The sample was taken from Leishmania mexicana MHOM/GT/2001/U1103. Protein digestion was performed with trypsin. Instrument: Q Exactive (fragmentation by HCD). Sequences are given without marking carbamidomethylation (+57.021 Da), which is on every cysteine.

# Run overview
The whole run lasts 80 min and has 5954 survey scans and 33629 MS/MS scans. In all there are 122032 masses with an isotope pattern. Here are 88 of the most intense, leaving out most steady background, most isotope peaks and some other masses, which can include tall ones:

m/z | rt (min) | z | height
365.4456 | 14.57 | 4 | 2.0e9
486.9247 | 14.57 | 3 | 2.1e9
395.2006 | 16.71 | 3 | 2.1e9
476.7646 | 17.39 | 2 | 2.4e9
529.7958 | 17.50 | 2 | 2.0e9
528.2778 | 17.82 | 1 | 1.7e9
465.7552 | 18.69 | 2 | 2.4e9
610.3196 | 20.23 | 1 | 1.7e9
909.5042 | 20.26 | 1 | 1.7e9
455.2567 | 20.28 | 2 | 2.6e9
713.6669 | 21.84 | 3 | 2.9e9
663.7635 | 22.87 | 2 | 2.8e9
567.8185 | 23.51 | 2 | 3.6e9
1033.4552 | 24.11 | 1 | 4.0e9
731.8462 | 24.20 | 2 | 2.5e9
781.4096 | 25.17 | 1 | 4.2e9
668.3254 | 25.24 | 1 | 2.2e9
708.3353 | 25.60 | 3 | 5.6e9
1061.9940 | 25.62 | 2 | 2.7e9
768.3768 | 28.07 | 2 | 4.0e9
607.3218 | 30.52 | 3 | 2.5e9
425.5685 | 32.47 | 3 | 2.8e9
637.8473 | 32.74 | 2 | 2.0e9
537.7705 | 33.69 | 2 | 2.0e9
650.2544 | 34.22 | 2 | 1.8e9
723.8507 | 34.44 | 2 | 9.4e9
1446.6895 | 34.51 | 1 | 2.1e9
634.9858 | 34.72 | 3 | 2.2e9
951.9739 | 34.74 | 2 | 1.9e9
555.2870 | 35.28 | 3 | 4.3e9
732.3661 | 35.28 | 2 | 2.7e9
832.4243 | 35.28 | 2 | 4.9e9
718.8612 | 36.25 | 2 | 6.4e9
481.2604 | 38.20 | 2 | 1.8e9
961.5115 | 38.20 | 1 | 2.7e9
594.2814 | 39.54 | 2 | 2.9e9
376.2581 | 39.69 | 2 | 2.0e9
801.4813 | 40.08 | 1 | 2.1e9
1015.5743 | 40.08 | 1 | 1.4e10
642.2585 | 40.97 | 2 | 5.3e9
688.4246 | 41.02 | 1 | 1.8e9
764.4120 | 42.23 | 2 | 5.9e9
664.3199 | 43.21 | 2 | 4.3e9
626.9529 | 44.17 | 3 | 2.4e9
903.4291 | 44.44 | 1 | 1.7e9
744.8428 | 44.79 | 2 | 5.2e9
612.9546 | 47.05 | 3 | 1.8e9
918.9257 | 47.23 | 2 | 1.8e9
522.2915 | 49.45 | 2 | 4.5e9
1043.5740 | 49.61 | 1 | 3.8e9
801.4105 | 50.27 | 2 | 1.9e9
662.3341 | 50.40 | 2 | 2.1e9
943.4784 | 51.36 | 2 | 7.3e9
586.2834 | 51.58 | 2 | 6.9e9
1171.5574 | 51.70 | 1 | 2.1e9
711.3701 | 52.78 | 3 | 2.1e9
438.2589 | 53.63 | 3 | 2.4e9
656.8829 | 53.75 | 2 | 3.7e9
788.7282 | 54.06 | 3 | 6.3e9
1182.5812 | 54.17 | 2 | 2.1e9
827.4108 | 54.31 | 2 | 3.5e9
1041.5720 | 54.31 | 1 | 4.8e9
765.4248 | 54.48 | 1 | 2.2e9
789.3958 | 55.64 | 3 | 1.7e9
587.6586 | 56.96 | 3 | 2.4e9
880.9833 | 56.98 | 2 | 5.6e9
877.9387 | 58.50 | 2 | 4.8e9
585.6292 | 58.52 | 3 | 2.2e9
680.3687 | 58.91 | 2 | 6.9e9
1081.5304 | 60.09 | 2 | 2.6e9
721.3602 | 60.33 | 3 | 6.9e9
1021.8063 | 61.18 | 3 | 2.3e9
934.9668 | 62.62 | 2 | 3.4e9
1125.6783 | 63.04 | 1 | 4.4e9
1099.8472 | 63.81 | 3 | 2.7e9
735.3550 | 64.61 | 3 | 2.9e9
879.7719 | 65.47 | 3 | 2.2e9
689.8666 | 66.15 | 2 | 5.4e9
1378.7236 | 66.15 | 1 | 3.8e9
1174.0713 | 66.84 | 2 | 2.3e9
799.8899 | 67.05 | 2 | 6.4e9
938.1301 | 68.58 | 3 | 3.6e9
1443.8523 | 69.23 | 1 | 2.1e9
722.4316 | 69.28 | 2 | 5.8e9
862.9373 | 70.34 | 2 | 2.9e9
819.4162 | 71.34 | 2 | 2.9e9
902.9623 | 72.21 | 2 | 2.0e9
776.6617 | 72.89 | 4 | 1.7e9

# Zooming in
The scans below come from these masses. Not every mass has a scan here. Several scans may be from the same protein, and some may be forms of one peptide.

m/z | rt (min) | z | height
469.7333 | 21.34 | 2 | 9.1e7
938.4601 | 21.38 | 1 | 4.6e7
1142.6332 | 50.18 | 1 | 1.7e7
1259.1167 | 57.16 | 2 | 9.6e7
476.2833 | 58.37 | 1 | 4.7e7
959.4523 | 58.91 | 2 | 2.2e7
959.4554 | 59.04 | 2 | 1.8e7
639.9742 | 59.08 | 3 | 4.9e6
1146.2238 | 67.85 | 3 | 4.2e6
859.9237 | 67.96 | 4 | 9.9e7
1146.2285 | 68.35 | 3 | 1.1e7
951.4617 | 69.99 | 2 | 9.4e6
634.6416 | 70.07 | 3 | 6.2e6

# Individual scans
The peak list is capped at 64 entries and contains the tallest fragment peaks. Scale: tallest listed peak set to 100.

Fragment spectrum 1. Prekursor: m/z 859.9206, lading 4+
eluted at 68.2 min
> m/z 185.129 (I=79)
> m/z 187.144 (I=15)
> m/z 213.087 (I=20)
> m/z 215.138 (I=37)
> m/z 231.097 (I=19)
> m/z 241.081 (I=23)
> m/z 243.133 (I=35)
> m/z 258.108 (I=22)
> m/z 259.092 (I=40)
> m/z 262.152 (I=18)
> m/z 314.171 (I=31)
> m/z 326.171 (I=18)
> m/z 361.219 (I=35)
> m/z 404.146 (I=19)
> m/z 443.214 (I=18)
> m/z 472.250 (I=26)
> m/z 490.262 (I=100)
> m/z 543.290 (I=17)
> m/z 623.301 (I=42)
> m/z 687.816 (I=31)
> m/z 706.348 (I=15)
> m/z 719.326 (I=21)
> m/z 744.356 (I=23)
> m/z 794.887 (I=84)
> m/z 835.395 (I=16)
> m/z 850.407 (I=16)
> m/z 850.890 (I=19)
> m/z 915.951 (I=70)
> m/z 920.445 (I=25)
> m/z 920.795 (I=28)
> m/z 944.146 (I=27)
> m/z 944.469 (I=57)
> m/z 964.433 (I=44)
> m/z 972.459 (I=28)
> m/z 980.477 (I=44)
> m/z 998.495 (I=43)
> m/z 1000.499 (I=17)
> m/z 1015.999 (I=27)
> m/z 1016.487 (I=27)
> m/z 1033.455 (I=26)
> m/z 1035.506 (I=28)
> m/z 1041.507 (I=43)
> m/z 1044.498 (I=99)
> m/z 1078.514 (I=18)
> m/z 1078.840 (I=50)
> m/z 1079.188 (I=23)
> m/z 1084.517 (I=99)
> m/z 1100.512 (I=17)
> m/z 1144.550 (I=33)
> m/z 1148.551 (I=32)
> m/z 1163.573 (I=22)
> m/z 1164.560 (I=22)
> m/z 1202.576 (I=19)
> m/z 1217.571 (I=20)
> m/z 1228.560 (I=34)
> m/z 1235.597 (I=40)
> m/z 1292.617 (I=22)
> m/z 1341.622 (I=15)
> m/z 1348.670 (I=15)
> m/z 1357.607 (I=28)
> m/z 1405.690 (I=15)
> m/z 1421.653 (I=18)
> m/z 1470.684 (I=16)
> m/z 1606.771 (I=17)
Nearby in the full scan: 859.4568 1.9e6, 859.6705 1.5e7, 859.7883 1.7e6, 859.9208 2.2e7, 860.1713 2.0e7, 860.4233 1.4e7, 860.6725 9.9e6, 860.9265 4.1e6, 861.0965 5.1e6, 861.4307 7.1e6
Peptide: AIEEYASRLDSLGAELETIEQQNRNDEVSR selected as M+1 99%
Protein: Uncharacterized protein (LMXM_34_3720, E9B6Q0)
Identified fragments: 185.129: b2, 187.144: internal TI-28, 213.087: internal ET-18, 215.138: internal TI, 231.097: internal ET, 241.081: internal EE-18, 243.133: internal IE, 258.108: internal EQ, 259.092: internal EE, 262.152: y2, 314.171: b3, 361.219: y3, 443.214: b4, 472.250: y4-18, 490.262: y4, 623.301: y10^2+, 687.816: y11^2+, 719.326: y6, 744.356: y12^2+, 794.887: y13^2+, 850.407: y14-18^2+, 850.890: y14-17^2+, 915.951: y15^2+, 920.445: b8, 944.146: y25^3+, 944.469: b25^3+, 972.459: y8-17, 980.477: y16^2+, 998.495: y26^3+, 1015.999: y17^2+, 1016.487: b9-17, 1035.506: y18-18^2+, 1041.507: y27^3+, 1044.498: y18^2+, 1084.517: y28^3+, 1100.512: y9-17, 1144.550: y20^2+, 1148.551: b10, 1217.571: b11-18, 1228.560: y10-17, 1235.597: b11, 1348.670: b12, 1357.607: y11-17, 1405.690: b13, 1470.684: y12-17

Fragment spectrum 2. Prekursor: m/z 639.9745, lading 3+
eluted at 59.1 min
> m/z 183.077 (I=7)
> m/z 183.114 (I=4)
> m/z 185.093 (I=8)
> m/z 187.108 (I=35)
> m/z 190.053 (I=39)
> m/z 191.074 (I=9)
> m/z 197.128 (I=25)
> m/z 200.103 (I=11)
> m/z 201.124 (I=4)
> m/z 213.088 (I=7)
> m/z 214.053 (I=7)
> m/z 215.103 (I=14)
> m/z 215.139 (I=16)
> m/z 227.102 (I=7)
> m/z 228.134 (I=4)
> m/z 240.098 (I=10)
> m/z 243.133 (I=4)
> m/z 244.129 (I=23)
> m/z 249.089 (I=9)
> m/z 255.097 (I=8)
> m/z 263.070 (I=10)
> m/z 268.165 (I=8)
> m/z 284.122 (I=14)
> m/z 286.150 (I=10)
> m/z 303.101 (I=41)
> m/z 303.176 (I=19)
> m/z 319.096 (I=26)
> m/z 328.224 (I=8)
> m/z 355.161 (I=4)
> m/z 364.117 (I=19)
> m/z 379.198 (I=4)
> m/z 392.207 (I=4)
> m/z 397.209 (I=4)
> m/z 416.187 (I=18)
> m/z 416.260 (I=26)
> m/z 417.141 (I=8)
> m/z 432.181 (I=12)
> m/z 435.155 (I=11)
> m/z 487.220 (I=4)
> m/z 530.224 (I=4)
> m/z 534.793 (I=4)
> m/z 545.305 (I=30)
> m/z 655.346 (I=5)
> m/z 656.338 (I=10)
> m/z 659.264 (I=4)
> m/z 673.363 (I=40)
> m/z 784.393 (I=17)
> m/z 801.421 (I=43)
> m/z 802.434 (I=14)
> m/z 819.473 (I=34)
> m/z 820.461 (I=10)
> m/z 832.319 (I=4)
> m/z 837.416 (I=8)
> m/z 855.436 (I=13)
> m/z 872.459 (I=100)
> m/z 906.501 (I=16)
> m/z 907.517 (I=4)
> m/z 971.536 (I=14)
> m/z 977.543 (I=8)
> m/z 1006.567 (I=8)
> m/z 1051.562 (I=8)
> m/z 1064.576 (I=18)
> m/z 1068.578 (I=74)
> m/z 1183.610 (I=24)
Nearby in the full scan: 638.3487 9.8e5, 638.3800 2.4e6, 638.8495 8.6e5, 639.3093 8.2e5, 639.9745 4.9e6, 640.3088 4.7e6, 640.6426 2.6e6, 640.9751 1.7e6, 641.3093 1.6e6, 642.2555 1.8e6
Peptide: [Acetyl]-MELATM[Oxidation]DPVAQQELQR 85% or [Acetyl]-M[Oxidation]ELATMDPVAQQELQR 10%
Same sequence; the site is what is uncertain.
Protein: Uncharacterized protein (LMXM_34_3720, E9B6Q0)
Identified fragments under the best match: 185.093: internal DP-28, 197.128: internal PV, 200.103: internal AQ, 213.088: internal DP, 215.139: internal EL-28, 243.133: internal EL, 249.089: internal TM[Oxidation], 263.070: internal M[Oxidation]D, 268.165: internal PVA, 286.150: y2-17, 303.101: b2, 303.176: y2, 364.117: internal TM[Oxidation]D, 392.207: y6-18^2+, 416.187: b3, 416.260: y3, 435.155: internal ATM[Oxidation]D, 487.220: b4, 534.793: y9^2+, 545.305: y4, 655.346: y5-18, 656.338: y5-17, 673.363: y5, 784.393: y6-17, 801.421: y6, 832.319: b7-18, 855.436: y7-17, 872.459: y7, 971.536: y8, 1051.562: y9-17, 1068.578: y9, 1183.610: y10

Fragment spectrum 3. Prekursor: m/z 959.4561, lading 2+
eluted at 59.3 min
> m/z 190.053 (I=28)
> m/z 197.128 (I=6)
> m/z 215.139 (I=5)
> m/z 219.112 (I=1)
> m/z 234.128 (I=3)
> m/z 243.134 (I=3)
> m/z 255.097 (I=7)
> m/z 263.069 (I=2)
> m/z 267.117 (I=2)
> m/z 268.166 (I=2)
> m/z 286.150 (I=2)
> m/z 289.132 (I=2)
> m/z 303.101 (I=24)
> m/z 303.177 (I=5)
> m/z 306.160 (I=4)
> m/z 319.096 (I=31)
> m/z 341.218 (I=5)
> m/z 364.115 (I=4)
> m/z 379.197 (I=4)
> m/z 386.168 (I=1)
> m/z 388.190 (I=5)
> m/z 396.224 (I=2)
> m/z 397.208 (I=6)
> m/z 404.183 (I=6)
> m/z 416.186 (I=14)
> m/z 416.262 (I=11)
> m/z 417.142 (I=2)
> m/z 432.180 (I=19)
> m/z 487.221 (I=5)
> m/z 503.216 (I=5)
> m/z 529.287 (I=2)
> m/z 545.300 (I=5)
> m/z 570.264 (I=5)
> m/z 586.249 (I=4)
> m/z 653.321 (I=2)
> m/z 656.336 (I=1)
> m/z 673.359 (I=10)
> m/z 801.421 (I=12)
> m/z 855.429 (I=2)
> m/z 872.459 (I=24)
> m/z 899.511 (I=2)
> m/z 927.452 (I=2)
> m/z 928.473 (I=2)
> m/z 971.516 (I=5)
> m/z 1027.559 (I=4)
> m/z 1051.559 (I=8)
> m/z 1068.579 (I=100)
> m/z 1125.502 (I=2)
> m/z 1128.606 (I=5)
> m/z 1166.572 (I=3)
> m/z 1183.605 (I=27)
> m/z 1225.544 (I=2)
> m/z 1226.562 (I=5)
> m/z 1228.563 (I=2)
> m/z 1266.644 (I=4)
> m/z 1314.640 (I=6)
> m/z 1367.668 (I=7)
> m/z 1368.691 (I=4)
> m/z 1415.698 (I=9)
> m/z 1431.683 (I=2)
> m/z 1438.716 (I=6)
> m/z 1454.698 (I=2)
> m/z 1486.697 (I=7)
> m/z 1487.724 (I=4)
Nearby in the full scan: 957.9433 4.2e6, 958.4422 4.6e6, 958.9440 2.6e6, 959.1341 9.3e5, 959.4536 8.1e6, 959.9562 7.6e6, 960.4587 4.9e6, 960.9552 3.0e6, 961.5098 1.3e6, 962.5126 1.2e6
The same neutral mass as scan 2, in a different charge state and at about the same time. A modification may sit on another residue here, which would move the fragments between the two sites. Shared peaks include scan 2's y2, y3, y4, y5, y6, y7, y9 and y10.
Peptide: [Acetyl]-M[Oxidation]ELATMDPVAQQELQR 99%
Protein: Uncharacterized protein (LMXM_34_3720, E9B6Q0)
Identified fragments: 190.053: b1, 197.128: internal PV, 215.139: internal EL-28, 243.134: internal EL, 255.097: b2-64, 268.166: internal PVA, 286.150: y2-17, 303.177: y2, 319.096: b2, 386.168: internal QQE, 396.224: internal PVAQ, 404.183: a3, 416.262: y3, 432.180: b3, 503.216: b4, 545.300: y4, 586.249: b5-18, 653.321: internal PVAQQE, 656.336: y5-17, 673.359: y5, 801.421: y6, 855.429: y7-17, 872.459: y7, 927.452: prec-64^2+, 1051.559: y9-17, 1068.579: y9, 1166.572: y10-17, 1183.605: y10, 1314.640: y11, 1415.698: y12

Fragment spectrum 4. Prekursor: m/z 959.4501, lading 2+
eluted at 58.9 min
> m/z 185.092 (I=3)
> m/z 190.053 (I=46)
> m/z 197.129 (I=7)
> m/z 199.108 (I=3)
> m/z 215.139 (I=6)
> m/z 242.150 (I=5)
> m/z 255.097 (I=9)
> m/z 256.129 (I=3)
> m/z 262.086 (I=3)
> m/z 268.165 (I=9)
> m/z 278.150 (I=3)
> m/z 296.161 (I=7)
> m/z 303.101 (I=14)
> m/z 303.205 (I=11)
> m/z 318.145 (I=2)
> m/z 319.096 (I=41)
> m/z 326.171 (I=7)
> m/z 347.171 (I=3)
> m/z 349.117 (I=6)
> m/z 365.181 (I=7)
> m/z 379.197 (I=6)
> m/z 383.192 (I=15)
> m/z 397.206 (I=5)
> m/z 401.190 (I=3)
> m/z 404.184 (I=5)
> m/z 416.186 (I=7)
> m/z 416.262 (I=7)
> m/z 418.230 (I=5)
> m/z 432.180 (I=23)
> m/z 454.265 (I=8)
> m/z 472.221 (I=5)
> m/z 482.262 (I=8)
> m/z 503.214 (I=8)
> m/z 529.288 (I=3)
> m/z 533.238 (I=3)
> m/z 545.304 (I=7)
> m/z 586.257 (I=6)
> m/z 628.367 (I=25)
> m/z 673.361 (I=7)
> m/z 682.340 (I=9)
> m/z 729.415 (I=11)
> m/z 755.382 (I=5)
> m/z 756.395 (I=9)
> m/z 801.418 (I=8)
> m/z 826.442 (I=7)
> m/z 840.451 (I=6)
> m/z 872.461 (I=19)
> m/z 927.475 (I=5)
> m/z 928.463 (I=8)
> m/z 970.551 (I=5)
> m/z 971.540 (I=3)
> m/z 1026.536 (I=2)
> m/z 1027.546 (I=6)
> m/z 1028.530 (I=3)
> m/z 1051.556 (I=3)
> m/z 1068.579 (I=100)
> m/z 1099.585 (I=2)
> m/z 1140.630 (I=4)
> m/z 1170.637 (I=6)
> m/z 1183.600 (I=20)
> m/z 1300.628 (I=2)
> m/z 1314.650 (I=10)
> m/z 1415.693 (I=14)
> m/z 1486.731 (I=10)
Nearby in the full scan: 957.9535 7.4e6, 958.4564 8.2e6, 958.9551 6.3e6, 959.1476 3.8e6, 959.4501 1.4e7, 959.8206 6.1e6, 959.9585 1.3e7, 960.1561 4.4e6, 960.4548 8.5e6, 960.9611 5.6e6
Same precursor as scan 3 and at about the same time. The peaks in common include scan 3's y4, y5, y6, y7, y9, y10, y11 and y12.
Peptide: [Acetyl]-M[Oxidation]ELATMDPVAQQELQR 90%
Protein: Uncharacterized protein (LMXM_34_3720, E9B6Q0)
Identified fragments: 190.053: b1, 197.129: internal PV, 242.150: internal LQ, 255.097: b2-64, 268.165: internal PVA, 319.096: b2, 383.192: internal DPVA, 404.184: a3, 416.262: y3, 432.180: b3, 503.214: b4, 545.304: y4, 586.257: b5-18, 673.361: y5, 801.418: y6, 872.461: y7, 1051.556: y9-17, 1068.579: y9, 1183.600: y10, 1314.650: y11, 1415.693: y12, 1486.731: y13

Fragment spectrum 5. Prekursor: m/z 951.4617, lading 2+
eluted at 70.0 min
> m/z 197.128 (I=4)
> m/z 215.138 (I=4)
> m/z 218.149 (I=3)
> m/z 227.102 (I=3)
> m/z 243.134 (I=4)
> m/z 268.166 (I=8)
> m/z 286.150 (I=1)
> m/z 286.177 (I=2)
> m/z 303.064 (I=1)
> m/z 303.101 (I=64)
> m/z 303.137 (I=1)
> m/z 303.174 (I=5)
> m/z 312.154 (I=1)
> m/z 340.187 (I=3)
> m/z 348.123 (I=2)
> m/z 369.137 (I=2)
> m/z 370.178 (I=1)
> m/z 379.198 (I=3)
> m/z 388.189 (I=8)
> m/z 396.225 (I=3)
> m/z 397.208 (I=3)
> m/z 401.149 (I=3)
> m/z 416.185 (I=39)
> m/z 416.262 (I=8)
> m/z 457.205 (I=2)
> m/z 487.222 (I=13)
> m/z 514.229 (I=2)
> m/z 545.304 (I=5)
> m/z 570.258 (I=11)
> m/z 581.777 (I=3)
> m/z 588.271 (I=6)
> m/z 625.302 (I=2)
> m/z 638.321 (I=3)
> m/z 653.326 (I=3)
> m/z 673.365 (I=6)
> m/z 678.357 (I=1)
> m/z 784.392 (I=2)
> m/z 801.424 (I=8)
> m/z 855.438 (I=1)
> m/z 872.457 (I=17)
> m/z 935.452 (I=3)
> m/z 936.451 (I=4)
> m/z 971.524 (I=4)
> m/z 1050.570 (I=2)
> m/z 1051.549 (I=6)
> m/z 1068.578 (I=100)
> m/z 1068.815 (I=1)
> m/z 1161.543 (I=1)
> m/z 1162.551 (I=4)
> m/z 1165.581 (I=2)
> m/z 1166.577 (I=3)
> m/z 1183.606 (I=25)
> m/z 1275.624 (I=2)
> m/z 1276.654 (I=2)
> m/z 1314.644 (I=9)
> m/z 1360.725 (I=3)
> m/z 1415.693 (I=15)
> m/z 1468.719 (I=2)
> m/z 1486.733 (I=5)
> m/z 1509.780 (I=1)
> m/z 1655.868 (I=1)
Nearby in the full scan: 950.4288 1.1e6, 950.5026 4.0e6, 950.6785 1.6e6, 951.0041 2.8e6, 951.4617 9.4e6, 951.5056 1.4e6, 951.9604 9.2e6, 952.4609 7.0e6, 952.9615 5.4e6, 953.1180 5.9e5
Against scan 4, this peptide measures about 15.98 Da lighter. Shared peaks include that scan's y5, y6, y7, y9, y10, y11, y12 and y13.
Peptide: [Acetyl]-MELATMDPVAQQELQR 99%
Protein: Uncharacterized protein (LMXM_34_3720, E9B6Q0)
Identified fragments: 197.128: internal PV, 215.138: internal EL-28, 243.134: internal EL, 268.166: internal PVA, 286.150: y2-17, 286.177: internal LAT, 303.101: b2, 303.174: y2, 312.154: internal DPV, 348.123: internal TMD, 388.189: a3, 396.225: internal PVAQ, 416.185: b3, 416.262: y3, 457.205: internal AQQE, 487.222: b4, 545.304: y4, 570.258: b5-18, 588.271: b5, 653.326: internal PVAQQE, 673.365: y5, 784.392: y6-17, 801.424: y6, 855.438: y7-17, 872.457: y7, 971.524: y8, 1050.570: y9-18, 1051.549: y9-17, 1068.578: y9, 1166.577: y10-17, 1183.606: y10, 1314.644: y11, 1415.693: y12, 1468.719: y13-18, 1486.733: y13

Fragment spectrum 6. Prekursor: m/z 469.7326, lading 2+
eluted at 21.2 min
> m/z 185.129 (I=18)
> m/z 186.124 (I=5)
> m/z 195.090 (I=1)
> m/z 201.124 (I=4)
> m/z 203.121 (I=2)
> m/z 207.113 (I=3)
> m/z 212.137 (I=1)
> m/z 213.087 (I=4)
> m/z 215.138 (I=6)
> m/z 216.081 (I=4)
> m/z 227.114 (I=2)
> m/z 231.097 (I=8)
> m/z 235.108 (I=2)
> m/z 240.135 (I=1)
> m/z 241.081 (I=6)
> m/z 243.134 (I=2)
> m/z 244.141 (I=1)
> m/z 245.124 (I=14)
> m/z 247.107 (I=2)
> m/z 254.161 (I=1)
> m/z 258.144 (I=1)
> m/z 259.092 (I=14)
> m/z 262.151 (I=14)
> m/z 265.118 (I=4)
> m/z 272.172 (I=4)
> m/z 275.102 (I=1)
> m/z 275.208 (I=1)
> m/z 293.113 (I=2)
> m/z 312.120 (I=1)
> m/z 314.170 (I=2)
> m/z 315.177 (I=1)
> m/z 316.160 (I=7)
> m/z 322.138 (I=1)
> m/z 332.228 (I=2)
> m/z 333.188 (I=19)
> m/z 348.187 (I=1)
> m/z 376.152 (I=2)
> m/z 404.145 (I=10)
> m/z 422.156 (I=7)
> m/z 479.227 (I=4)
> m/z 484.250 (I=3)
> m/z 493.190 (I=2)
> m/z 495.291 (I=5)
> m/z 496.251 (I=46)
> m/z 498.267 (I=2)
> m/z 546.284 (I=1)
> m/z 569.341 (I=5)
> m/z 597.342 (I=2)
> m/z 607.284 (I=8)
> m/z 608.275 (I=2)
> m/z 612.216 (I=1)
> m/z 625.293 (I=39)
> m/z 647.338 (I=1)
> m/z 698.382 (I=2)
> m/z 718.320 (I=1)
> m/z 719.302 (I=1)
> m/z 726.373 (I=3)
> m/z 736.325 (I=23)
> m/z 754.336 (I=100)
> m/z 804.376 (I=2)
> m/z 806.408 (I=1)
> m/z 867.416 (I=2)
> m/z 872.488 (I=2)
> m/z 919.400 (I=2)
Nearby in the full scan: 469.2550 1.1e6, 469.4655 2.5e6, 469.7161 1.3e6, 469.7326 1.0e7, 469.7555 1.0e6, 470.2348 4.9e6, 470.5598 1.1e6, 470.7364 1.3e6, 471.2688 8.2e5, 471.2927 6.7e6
Peptide: AIEEYASR 99%
Protein: Uncharacterized protein (LMXM_34_3720, E9B6Q0)
Identified fragments: 185.129: b2, 207.113: internal YA-28, 215.138: internal IE-28, 231.097: internal EE-28, 235.108: internal YA, 241.081: internal EE-18, 243.134: internal IE, 244.141: y2-18, 245.124: y2-17, 259.092: internal EE, 262.151: y2, 265.118: internal EY-28, 275.102: internal EY-18, 293.113: internal EY, 314.170: b3, 315.177: y3-18, 316.160: y3-17, 322.138: internal YAS, 333.188: y3, 404.145: internal EEY-18, 422.156: internal EEY, 479.227: y4-17, 493.190: internal EEYA, 496.251: y4, 607.284: y5-18, 625.293: y5, 736.325: y6-18, 754.336: y6, 867.416: y7

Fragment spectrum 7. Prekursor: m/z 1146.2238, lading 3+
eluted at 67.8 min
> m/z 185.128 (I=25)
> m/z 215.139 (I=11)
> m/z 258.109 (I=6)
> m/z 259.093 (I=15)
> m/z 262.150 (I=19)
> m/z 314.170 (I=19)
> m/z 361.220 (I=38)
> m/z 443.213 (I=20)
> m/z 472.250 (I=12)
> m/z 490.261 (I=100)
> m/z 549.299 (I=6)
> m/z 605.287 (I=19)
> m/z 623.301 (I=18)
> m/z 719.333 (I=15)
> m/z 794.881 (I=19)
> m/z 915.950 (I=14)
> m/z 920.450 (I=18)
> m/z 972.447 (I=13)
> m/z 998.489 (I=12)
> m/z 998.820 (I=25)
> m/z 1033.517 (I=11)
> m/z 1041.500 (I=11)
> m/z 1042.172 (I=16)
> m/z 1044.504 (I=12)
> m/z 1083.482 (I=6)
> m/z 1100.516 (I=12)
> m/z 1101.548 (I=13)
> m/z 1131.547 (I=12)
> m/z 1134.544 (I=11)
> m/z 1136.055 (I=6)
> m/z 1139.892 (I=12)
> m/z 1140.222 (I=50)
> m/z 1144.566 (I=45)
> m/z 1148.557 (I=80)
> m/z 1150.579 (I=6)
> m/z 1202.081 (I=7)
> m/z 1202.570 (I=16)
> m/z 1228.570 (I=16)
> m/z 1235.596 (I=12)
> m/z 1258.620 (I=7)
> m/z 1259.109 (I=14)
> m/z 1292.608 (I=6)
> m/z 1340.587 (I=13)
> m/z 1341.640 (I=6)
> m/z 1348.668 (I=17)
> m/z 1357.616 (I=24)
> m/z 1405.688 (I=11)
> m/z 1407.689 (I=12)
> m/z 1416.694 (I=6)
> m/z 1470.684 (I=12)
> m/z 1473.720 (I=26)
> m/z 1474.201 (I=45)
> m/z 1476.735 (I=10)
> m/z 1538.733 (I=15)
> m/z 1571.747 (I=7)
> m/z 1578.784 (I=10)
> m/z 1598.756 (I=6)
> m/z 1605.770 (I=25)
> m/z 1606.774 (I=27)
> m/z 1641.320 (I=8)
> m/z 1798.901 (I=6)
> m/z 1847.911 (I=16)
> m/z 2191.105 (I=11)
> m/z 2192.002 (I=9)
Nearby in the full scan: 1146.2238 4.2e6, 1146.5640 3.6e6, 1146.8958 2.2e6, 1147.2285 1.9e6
Peptide: AIEEYASRLDSLGAELETIEQQNRNDEVSR selected as M+1 99%
Protein: Uncharacterized protein (LMXM_34_3720, E9B6Q0)
Identified fragments: 185.128: b2, 215.139: internal TI, 258.109: internal EQ, 259.093: internal EE, 262.150: y2, 314.170: b3, 361.220: y3, 443.213: b4, 472.250: y4-18, 490.261: y4, 605.287: y5, 623.301: y10^2+, 719.333: y6, 794.881: y13^2+, 915.950: y15^2+, 920.450: b8, 972.447: y8-17, 1033.517: b9, 1041.500: y27^3+, 1044.504: y18^2+, 1100.516: y9-17, 1131.547: b10-17, 1136.055: y20-17^2+, 1139.892: prec-18^3+, 1140.222: prec-17^3+, 1144.566: y20^2+, 1148.557: b10, 1202.081: y21^2+, 1228.570: y10-17, 1235.596: b11, 1258.620: y22^2+, 1348.668: b12, 1357.616: y11-17, 1405.688: b13, 1407.689: b25-17^2+, 1470.684: y12-17, 1473.720: b26^2+, 1476.735: b14, 1571.747: y13-17, 1578.784: b28-18^2+, 1605.770: b15, 1606.774: b15 iso1, 1847.911: b17, 2191.105: b20

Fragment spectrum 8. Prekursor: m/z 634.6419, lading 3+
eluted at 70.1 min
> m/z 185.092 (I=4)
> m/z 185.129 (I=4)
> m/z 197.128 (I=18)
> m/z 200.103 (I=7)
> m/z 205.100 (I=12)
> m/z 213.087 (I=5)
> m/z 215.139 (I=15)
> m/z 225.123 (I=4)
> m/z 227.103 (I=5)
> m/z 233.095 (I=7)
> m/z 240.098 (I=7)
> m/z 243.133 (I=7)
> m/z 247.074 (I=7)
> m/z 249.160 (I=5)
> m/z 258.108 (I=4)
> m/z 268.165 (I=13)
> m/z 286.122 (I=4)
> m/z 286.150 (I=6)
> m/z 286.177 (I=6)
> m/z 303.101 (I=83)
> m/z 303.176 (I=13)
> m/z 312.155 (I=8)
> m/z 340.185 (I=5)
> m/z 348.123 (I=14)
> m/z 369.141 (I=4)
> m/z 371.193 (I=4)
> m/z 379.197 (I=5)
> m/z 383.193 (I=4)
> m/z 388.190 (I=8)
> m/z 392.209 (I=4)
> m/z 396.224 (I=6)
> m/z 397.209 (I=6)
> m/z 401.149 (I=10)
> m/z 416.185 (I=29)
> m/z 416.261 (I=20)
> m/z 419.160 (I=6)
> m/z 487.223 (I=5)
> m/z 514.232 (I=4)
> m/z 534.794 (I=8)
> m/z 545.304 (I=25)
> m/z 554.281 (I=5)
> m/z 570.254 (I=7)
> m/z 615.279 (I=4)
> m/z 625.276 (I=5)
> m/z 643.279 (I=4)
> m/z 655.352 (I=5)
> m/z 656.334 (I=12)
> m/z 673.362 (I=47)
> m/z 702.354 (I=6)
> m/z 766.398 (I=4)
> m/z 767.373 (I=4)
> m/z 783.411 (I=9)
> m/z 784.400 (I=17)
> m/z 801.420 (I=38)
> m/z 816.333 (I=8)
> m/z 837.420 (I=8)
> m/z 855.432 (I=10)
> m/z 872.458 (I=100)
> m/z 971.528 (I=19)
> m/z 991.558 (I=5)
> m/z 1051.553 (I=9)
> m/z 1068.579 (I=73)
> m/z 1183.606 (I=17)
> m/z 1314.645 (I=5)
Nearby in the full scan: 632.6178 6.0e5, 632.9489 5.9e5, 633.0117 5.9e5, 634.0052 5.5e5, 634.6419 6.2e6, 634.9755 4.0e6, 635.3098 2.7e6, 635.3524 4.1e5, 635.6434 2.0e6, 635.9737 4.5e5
Same neutral mass as scan 5, in a different charge state and at about the same time. Shared peaks include scan 5's y4, y5, y6, y7, y8, y9, y10 and y11.
Peptide: [Acetyl]-MELATMDPVAQQELQR 99%
Protein: Uncharacterized protein (LMXM_34_3720, E9B6Q0)
Identified fragments: 185.092: internal DP-28, 185.129: internal LA, 197.128: internal PV, 200.103: internal AQ, 205.100: internal TM-28, 213.087: internal DP, 215.139: internal EL-28, 225.123: internal EL-18, 233.095: internal TM, 240.098: internal QE-18, 243.133: internal EL, 247.074: internal MD, 258.108: internal QE, 268.165: internal PVA, 286.150: y2-17, 286.177: internal LAT, 303.101: b2, 303.176: y2, 312.155: internal DPV, 348.123: internal TMD, 371.193: internal QEL, 383.193: internal DPVA, 388.190: a3, 392.209: y6-18^2+, 396.224: internal PVAQ, 416.185: b3, 416.261: y3, 419.160: internal ATMD, 487.223: b4, 534.794: y9^2+, 545.304: y4, 570.254: b5-18, 655.352: y5-18, 656.334: y5-17, 673.362: y5, 783.411: y6-18, 784.400: y6-17, 801.420: y6, 816.333: b7-18, 855.432: y7-17, 872.458: y7, 971.528: y8, 1051.553: y9-17, 1068.579: y9, 1183.606: y10, 1314.645: y11

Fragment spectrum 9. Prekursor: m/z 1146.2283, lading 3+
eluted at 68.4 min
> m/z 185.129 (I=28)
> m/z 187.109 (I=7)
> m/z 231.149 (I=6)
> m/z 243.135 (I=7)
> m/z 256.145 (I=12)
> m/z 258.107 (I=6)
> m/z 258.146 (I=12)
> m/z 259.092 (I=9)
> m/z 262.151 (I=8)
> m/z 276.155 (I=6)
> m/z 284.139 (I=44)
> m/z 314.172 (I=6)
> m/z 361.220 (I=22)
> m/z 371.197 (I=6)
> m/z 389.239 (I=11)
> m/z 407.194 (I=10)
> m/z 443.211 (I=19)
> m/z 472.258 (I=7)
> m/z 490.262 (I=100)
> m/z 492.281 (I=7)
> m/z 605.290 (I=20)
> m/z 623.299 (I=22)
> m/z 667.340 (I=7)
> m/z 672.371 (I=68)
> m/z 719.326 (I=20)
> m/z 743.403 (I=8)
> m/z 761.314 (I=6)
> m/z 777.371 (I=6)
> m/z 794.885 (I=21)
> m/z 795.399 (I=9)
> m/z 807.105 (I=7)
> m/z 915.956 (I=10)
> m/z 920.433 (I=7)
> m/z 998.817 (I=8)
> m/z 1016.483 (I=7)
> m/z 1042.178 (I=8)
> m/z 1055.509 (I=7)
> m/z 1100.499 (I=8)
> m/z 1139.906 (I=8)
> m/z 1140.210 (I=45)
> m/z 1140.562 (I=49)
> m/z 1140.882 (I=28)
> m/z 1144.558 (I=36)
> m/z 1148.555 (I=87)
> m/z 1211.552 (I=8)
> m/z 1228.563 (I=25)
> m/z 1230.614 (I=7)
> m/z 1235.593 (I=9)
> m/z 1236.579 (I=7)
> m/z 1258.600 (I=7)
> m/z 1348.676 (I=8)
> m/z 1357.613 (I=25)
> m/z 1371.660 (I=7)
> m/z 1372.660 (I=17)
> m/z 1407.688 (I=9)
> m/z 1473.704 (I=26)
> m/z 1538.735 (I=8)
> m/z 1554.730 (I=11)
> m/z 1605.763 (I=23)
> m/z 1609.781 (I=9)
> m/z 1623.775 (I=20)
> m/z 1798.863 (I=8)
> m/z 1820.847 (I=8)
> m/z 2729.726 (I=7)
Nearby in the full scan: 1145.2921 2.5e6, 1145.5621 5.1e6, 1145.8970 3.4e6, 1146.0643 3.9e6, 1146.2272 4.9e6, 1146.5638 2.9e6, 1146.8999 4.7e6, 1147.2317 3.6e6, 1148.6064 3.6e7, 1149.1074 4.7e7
Peptide: AIEEYASRLDSLGAELETIEQQNRNDEVSR selected as M+1 99%
Protein: Uncharacterized protein (LMXM_34_3720, E9B6Q0)
Identified fragments: 185.129: b2, 187.109: internal VS, 243.135: internal IE, 258.107: internal EQ, 258.146: internal SLG, 259.092: internal EE, 262.151: y2, 314.172: b3, 361.220: y3, 443.211: b4, 472.258: y4-18, 490.262: y4, 605.290: y5, 623.299: y10^2+, 719.326: y6, 794.885: y13^2+, 915.956: y15^2+, 920.433: b8, 1100.499: y9-17, 1139.906: prec-18^3+, 1140.210: prec-17^3+, 1144.558: y20^2+, 1148.555: b10, 1228.563: y10-17, 1235.593: b11, 1258.600: y22^2+, 1348.676: b12, 1357.613: y11-17, 1371.660: y24-17^2+, 1407.688: b25-17^2+, 1473.704: b26^2+, 1605.763: b15

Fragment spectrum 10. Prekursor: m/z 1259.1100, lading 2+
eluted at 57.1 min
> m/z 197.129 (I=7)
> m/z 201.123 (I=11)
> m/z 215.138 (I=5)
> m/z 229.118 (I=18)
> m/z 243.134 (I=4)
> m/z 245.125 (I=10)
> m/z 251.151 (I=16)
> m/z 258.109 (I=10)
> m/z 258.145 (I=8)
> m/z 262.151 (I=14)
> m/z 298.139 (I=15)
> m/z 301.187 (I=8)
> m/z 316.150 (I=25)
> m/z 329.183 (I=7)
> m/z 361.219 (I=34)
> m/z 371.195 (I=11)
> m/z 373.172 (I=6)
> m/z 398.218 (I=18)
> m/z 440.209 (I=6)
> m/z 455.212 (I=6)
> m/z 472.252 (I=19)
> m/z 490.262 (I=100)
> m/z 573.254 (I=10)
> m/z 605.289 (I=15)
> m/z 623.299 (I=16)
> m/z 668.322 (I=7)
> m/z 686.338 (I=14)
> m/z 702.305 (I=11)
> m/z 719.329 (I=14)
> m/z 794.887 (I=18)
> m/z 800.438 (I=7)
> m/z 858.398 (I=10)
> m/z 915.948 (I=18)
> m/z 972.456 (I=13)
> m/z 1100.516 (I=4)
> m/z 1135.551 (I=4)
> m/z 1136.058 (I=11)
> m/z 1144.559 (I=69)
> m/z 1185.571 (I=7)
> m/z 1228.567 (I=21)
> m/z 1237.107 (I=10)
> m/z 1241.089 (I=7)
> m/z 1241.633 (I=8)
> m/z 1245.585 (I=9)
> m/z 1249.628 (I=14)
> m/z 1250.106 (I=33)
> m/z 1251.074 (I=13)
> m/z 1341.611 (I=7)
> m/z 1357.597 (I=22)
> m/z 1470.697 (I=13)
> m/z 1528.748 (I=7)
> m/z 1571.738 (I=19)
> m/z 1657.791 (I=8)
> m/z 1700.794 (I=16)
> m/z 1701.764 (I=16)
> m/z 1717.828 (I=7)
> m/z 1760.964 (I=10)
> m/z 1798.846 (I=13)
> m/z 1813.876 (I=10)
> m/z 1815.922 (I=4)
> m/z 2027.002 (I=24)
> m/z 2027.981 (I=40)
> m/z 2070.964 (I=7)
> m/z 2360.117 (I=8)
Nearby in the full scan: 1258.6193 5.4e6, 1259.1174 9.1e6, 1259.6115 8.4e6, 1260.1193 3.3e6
Peptide: LDSLGAELETIEQQNRNDEVSR selected as M+1 90%
Protein: Uncharacterized protein (LMXM_34_3720, E9B6Q0)
Identified fragments: 197.129: internal TI-18, 201.123: a2, 215.138: internal TI, 229.118: b2, 243.134: internal EL, 245.125: y2-17, 258.109: internal EQ, 258.145: internal SLG, 262.151: y2, 298.139: b3-18, 316.150: b3, 329.183: internal SLGA, 361.219: y3, 371.195: internal IEQ, 373.172: internal DSLG, 472.252: y4-18, 490.262: y4, 605.289: y5, 668.322: b7-18, 686.338: b7, 702.305: y6-17, 719.329: y6, 794.887: y13^2+, 858.398: y7-17, 915.948: y15^2+, 972.456: y8-17, 1100.516: y9-17, 1135.551: y20-18^2+, 1136.058: y20-18^2+ iso1, 1144.559: y20^2+, 1228.567: y10-17, 1245.585: y10, 1250.106: prec-17^2+, 1357.597: y11-17, 1470.697: y12-17, 1571.738: y13-17, 1700.794: y14-17, 1813.876: y15-17, 2070.964: y18-17

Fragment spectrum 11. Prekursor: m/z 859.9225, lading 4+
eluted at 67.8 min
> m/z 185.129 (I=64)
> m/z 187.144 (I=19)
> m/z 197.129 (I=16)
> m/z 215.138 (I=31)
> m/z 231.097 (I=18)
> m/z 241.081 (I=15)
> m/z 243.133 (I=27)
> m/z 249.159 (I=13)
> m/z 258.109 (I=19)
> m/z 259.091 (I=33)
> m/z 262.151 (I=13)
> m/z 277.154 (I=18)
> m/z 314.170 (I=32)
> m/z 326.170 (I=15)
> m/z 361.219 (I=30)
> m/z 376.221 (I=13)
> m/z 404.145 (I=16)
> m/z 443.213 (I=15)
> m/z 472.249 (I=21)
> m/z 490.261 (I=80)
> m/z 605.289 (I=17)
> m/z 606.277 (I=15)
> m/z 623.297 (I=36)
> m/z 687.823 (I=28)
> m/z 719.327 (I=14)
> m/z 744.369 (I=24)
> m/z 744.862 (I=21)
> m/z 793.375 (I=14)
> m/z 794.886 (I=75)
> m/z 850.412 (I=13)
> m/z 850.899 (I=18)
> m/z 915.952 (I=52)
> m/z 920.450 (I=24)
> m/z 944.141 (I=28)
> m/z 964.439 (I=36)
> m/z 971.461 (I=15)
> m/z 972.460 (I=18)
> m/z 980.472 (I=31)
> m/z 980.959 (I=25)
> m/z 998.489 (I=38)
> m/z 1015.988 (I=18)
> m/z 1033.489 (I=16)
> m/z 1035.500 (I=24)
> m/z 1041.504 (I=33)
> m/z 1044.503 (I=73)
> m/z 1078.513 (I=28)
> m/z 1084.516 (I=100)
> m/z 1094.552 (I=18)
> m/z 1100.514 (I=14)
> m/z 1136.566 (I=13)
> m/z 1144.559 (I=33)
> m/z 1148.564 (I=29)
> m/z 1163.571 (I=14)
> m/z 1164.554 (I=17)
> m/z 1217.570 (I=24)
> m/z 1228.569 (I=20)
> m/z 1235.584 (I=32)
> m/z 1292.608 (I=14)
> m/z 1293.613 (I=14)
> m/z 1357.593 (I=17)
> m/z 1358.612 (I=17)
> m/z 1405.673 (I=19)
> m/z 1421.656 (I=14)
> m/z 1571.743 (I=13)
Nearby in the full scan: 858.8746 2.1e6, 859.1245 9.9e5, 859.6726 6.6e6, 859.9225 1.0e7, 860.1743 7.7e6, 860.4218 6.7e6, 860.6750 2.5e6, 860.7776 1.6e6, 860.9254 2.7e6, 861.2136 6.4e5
Peptide: AIEEYASRLDSLGAELETIEQQNRNDEVSR selected as M+1 99%
Protein: Uncharacterized protein (LMXM_34_3720, E9B6Q0)
Identified fragments: 185.129: b2, 187.144: internal TI-28, 197.129: internal TI-18, 215.138: internal TI, 231.097: internal ET, 241.081: internal EE-18, 243.133: internal IE, 258.109: internal EQ, 259.091: internal EE, 262.151: y2, 314.170: b3, 361.219: y3, 443.213: b4, 472.249: y4-18, 490.261: y4, 605.289: y5, 606.277: b5, 623.297: y10^2+, 687.823: y11^2+, 719.327: y6, 744.369: y12^2+, 794.886: y13^2+, 850.412: y14-18^2+, 850.899: y14-17^2+, 915.952: y15^2+, 920.450: b8, 944.141: y25^3+, 971.461: y8-18, 972.460: y8-17, 980.472: y16^2+, 998.489: y26^3+, 1015.988: y17^2+, 1035.500: y18-18^2+, 1041.504: y27^3+, 1044.503: y18^2+, 1084.516: y28^3+, 1100.514: y9-17, 1144.559: y20^2+, 1148.564: b10, 1217.570: b11-18, 1228.569: y10-17, 1235.584: b11, 1357.593: y11-17, 1571.743: y13-17

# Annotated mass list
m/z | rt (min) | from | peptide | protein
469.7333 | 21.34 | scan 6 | AIEEYASR | Uncharacterized protein (E9B6Q0)
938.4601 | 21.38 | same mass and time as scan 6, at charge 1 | AIEEYASR | Uncharacterized protein (E9B6Q0)
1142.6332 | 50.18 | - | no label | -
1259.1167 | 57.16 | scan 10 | LDSLGAELETIEQQNRNDEVSR selected as M+1 | Uncharacterized protein (E9B6Q0)
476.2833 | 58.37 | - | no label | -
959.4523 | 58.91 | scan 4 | [Acetyl]-M[Oxidation]ELATMDPVAQQELQR | Uncharacterized protein (E9B6Q0)
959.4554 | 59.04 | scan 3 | [Acetyl]-M[Oxidation]ELATMDPVAQQELQR | Uncharacterized protein (E9B6Q0)
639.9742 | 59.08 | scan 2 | [Acetyl]-MELATM[Oxidation]DPVAQQELQR (site uncertain) | Uncharacterized protein (E9B6Q0)
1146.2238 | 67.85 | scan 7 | AIEEYASRLDSLGAELETIEQQNRNDEVSR selected as M+1 | Uncharacterized protein (E9B6Q0)
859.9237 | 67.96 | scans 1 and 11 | AIEEYASRLDSLGAELETIEQQNRNDEVSR selected as M+1 | Uncharacterized protein (E9B6Q0)
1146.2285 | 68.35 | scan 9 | AIEEYASRLDSLGAELETIEQQNRNDEVSR selected as M+1 | Uncharacterized protein (E9B6Q0)
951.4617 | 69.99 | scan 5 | [Acetyl]-MELATMDPVAQQELQR | Uncharacterized protein (E9B6Q0)
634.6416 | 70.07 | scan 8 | [Acetyl]-MELATMDPVAQQELQR | Uncharacterized protein (E9B6Q0)

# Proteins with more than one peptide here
- Scans 1, 2, 3, 4, 5, 6, 7, 8, 9, 10 and 11: 4 peptides of Uncharacterized protein (LMXM_34_3720, E9B6Q0). These scans cover residues 1-16 and 20-49 of its 440 residues.